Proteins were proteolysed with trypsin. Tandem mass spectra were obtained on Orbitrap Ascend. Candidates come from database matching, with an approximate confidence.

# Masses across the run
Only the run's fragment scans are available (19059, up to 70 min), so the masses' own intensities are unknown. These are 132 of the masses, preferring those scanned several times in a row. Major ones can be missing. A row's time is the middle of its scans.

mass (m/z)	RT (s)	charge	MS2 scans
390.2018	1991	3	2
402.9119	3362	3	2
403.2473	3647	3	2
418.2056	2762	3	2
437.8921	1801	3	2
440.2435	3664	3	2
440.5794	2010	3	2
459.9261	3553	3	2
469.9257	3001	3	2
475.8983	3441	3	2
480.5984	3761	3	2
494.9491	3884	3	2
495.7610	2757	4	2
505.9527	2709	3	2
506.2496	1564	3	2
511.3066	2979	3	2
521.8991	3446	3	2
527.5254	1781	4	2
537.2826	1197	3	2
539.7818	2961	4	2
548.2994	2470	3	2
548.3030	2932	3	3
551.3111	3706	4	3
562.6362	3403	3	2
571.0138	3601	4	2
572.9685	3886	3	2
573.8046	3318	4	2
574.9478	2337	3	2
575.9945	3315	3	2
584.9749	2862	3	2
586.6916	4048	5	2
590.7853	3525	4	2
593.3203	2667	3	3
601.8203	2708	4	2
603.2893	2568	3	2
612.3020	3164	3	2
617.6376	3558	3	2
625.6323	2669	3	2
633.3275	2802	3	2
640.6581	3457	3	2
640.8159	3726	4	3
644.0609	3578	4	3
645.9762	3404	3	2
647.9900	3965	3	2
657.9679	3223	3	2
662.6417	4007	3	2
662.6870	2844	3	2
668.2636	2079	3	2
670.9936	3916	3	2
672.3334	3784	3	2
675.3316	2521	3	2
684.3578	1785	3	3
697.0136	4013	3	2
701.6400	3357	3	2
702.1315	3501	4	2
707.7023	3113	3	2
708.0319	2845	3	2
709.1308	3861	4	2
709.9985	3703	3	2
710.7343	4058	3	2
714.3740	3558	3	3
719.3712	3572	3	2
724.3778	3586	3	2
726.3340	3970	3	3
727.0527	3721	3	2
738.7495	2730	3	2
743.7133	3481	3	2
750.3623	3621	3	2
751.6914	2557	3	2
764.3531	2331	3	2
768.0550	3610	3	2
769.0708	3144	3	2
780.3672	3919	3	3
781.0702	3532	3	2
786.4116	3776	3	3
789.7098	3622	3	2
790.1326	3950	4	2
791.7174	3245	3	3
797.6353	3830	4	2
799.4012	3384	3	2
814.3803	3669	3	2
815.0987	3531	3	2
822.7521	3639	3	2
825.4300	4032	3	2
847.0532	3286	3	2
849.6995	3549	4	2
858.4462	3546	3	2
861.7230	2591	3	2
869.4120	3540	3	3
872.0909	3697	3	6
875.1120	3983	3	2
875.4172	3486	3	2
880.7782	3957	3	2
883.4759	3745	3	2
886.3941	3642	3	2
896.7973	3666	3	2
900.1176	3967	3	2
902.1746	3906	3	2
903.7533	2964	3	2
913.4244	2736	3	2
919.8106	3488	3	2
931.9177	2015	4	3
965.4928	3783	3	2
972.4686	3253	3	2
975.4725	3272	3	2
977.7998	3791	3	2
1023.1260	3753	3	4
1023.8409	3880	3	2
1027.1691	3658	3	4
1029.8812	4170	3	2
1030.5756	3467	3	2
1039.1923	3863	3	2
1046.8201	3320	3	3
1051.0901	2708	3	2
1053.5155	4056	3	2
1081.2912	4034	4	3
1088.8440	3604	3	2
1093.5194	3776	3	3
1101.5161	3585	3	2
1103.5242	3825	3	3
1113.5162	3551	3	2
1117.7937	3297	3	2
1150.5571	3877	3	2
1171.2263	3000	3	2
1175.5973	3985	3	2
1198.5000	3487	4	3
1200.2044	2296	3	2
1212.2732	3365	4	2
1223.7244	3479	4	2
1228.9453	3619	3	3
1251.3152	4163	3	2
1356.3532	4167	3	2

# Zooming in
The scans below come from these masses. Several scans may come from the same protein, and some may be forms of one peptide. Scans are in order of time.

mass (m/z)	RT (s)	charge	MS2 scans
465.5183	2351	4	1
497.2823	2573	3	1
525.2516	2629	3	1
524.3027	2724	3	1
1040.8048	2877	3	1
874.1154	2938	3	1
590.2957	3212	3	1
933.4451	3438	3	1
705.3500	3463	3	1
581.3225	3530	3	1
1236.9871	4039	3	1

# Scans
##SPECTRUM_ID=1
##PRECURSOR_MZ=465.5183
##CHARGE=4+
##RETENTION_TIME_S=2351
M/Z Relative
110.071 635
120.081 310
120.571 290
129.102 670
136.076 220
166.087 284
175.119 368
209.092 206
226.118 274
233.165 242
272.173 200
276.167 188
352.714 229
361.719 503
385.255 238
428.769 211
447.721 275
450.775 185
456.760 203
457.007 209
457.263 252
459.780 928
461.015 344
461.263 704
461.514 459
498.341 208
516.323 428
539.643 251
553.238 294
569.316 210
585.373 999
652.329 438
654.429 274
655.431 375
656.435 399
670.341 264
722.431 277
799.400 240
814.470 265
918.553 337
Assignments: {"y1": 175.119, "y2": 272.173, "y3": 385.255, "y4": 498.341, "y5": 585.373, "y6": 722.431, "y6^2": 361.719, "y8": 918.553, "y8^2": 459.780, "y9^2": 516.323, "y14^3": 539.643, "b10^2": 569.316, "y6-H2O^2": 352.714, "y8-H2O^2": 450.775, "b2-NH3": 226.118, "p-H2O^4": 461.015, "p-NH3^4": 461.263, "Imm-H": 110.071, "p-NH3^4 13C": 461.514}
Best hit: NKDVENKIPVHSIIPR, 99%

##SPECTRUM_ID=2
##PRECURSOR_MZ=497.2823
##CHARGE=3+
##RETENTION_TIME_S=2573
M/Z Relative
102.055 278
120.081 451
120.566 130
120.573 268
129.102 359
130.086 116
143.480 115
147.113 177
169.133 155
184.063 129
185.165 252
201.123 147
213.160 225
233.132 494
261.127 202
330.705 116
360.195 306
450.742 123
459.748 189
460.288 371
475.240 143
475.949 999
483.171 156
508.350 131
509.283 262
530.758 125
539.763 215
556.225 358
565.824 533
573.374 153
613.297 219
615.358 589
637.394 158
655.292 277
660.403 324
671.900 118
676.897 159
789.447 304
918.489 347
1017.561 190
Assignments: {"y1": 147.113, "y4": 460.288, "y5": 573.374, "y6": 660.403, "y6^2": 330.705, "y7": 789.447, "y8": 918.489, "y8^2": 459.748, "y9": 1017.561, "y9^2": 509.283, "y10^2": 565.824, "y11^2": 615.358, "y12^2": 671.900, "b2": 261.127, "b3": 360.195, "y1-H2O": 129.102, "y1-NH3": 130.086, "y8-H2O^2": 450.742, "b5-CH4SO": 508.350, "b6-CH4SO": 637.394, "a2": 233.132, "p-CH4SO^3": 475.949, "internal LV-CO": 185.165, "internal SL": 201.123, "internal LV": 213.160, "Imm-E": 102.055}
Best hit: M(ox)LVLVEESLANKK, 99%

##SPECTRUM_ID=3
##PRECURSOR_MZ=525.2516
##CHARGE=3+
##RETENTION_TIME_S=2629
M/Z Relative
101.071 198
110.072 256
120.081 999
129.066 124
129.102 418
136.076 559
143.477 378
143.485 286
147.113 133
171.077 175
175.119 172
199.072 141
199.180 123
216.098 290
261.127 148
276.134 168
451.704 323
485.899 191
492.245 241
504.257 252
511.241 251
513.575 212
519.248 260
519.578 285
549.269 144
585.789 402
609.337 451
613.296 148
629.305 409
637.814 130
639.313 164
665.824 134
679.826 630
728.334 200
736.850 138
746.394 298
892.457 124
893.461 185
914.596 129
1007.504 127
Assignments: {"y1": 175.119, "y5": 609.337, "y6": 746.394, "y7": 893.461, "y8": 1007.504, "y8^2": 504.257, "y9^2": 585.789, "y10^2": 629.305, "y11^2": 679.826, "y12^2": 736.850, "b2": 216.098, "y12-NH3^2": 728.334, "b2-NH3": 199.072, "p-H2O^3": 519.248, "p-NH3^3": 519.578, "Imm-H": 110.072, "Imm-F": 120.081, "Imm-Y": 136.076}
Best hit: TNTSYNFHSFSIR, 99%

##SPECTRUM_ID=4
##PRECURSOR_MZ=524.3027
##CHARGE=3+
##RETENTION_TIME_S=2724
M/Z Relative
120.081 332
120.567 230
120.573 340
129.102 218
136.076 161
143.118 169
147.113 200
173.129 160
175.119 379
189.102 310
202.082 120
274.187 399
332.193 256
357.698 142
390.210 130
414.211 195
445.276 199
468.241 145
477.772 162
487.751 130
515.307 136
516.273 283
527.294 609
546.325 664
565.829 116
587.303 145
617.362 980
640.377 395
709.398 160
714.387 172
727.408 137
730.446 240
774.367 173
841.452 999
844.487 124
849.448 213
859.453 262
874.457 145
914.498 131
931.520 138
Assignments: {"y1": 147.113, "y3": 332.193, "y4": 445.276, "y5": 546.325, "y6": 617.362, "y7": 730.446, "y8": 844.487, "y9": 931.520, "b3": 414.211, "b4": 527.294, "b5": 640.377, "b6": 727.408, "b7": 841.452, "b8^2": 477.772, "y1-H2O": 129.102, "y9-NH3": 914.498, "b6-H2O": 709.398, "internal SN": 202.082}
Best hit: RQEILSNLATIGQK, 99%

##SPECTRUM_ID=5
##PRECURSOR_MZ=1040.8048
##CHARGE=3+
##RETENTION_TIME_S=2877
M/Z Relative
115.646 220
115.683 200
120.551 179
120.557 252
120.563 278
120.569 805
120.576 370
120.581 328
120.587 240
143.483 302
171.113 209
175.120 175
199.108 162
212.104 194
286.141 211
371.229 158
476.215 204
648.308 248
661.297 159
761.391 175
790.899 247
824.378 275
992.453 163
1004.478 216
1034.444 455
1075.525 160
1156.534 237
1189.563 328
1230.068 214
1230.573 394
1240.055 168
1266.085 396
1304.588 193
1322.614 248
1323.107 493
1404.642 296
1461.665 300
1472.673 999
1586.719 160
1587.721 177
Assignments: {"y1": 175.120, "y6": 648.308, "y7": 761.391, "y9": 1004.478, "y10": 1075.525, "y11": 1189.563, "y12": 1304.588, "y14": 1472.673, "y15": 1586.719, "y22^2": 1156.534, "y23^2": 1230.068, "y25^2": 1322.614, "b2": 199.108, "b4": 476.215, "b6": 661.297, "b15^2": 824.378, "a2": 171.113, "y23^2 13C": 1230.573, "y25^2 13C": 1323.107, "y15 13C": 1587.721}
Best hit: TPNYNAFSLEATSHNPADNANELGSQSNR picked at isotope +1, 80%; alternatively TPNYNAFSLEATSHN(deam)PADNANELGSQSNR, 5%

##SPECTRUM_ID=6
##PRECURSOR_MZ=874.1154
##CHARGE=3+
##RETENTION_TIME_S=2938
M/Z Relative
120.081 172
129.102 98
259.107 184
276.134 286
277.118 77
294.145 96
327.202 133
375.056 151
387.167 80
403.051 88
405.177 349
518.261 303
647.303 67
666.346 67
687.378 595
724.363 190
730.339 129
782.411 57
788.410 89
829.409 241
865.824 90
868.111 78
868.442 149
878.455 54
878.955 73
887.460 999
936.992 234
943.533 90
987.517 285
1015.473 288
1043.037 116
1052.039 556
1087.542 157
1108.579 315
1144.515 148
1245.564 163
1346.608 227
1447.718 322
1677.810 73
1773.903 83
Assignments: {"y7": 687.378, "y9": 943.533, "y13": 1447.718, "y13^2": 724.363, "y14^2": 788.410, "y16": 1773.903, "y16^2": 887.460, "y17^2": 936.992, "y18^2": 987.517, "y19^2": 1052.039, "y20^2": 1108.579, "b2": 277.118, "b3": 405.177, "b4": 518.261, "b5": 647.303, "b14": 1677.810, "y16-H2O^2": 878.455, "y16-NH3^2": 878.955, "y19-H2O^2": 1043.037, "b2-H2O": 259.107, "b3-H2O": 387.167, "b6-H2O": 730.339, "b7-H2O": 829.409, "p-H2O^3": 868.111, "p-NH3^3": 868.442, "internal FQ": 276.134, "internal PTK": 327.202, "Imm-F": 120.081}
Best hit: (ac)-SFQIETVPTKPYEDQKPGTSGLR, 90%

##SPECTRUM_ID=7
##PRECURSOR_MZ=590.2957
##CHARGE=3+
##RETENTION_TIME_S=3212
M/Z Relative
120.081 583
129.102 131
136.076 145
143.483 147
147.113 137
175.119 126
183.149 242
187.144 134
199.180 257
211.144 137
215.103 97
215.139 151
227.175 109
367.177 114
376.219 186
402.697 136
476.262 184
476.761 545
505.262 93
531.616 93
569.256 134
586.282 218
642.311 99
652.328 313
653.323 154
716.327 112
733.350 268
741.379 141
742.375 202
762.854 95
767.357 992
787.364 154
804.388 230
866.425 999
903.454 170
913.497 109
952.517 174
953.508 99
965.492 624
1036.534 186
Assignments: {"y1": 147.113, "y3": 376.219, "y4": 505.262, "y5": 652.328, "y6": 767.357, "y7": 866.425, "y8": 965.492, "y9": 1036.534, "b2": 215.139, "b6": 586.282, "b7": 733.350, "b8": 804.388, "b9": 903.454, "y1-H2O": 129.102, "b6-NH3": 569.256, "b7-NH3": 716.327, "b8-NH3": 787.364, "a2": 187.144, "internal VD": 215.103, "Imm-F": 120.081}
Best hit: ITAADNFAVVDFETQK, 99%

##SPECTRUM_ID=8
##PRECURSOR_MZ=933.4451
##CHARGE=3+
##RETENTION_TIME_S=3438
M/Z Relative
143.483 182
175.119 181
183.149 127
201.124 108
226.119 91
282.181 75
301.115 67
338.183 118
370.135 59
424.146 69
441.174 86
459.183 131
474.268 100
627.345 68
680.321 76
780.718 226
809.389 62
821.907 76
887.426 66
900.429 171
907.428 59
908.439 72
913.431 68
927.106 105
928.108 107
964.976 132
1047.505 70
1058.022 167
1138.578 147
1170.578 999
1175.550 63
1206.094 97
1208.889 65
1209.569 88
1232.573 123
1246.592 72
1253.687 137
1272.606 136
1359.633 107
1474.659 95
Assignments: {"y1": 175.119, "y10": 1175.550, "y11": 1272.606, "y12": 1359.633, "y12^2": 680.321, "y13": 1474.659, "y16^2": 908.439, "y17^2": 964.976, "y19^2": 1058.022, "y21^2": 1170.578, "y22^2": 1206.094, "b3": 301.115, "b5": 459.183, "y21-CH4SO^2": 1138.578, "b4-H2O": 370.135, "b5-H2O": 441.174, "b24-H2O^2": 1246.592, "internal TV": 201.124, "internal PQ": 226.119, "internal HTV": 338.183}
Best hit: ANDSAPQSVLELVDSPVM(ox)SESHTVNR, 90%

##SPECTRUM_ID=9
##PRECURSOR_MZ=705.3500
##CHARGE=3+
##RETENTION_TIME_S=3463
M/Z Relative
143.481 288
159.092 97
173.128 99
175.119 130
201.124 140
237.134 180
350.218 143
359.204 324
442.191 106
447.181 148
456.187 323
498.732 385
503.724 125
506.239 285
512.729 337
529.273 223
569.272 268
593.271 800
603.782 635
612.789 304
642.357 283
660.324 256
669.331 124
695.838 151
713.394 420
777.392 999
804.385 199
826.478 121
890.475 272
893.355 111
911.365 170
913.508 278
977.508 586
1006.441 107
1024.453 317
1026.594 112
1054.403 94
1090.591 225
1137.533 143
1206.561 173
Assignments: nothing assigned
Best hit: no peptide assigned

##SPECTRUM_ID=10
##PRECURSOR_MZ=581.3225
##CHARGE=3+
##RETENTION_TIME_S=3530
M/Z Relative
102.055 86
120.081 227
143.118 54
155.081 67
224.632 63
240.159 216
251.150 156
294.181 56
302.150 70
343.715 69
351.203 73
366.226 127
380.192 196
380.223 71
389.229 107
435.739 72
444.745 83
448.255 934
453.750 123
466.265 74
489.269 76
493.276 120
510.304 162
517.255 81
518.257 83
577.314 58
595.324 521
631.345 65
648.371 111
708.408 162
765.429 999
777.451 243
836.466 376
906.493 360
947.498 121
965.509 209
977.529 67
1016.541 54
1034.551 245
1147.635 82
Assignments: nothing assigned
Best hit: unknown

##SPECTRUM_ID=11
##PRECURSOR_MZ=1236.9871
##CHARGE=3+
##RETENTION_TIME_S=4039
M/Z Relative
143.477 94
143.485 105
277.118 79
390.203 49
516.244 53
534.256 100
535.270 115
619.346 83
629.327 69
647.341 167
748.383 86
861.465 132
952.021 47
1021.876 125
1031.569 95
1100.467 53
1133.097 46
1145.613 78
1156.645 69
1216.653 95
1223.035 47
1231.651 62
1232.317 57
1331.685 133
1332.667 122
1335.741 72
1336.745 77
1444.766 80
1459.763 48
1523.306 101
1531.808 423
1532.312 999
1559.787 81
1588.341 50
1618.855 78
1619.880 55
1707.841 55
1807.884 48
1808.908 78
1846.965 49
Assignments: {"y14": 1444.766, "y15": 1559.787, "y29^2": 1531.808, "y30^2": 1588.341, "b2": 277.118, "b3": 390.203, "b5": 534.256, "b6": 647.341, "b13": 1335.741, "b21^2": 1133.097, "y29-NH3^2": 1523.306, "b5-H2O": 516.244, "b6-H2O": 629.327, "b25-H2O^2": 1331.685, "a6": 619.346, "b13 13C": 1336.745, "y29^2 13C": 1532.312}
Best hit: FELSGIPPAPR(me)GVPQIEVTFDVDSNGILNVSAVEK, 35%

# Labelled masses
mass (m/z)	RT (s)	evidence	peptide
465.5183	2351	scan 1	NKDVENKIPVHSIIPR
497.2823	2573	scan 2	M(ox)LVLVEESLANKK
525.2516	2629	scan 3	TNTSYNFHSFSIR
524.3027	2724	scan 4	RQEILSNLATIGQK
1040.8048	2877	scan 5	TPNYNAFSLEATSHNPADNANELGSQSNR picked at isotope +1 (modification uncertain)
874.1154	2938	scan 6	(ac)-SFQIETVPTKPYEDQKPGTSGLR
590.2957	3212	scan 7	ITAADNFAVVDFETQK
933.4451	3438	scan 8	ANDSAPQSVLELVDSPVM(ox)SESHTVNR
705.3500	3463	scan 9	not assigned
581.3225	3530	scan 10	not assigned
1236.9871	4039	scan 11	FELSGIPPAPR(me)GVPQIEVTFDVDSNGILNVSAVEK (only a guess)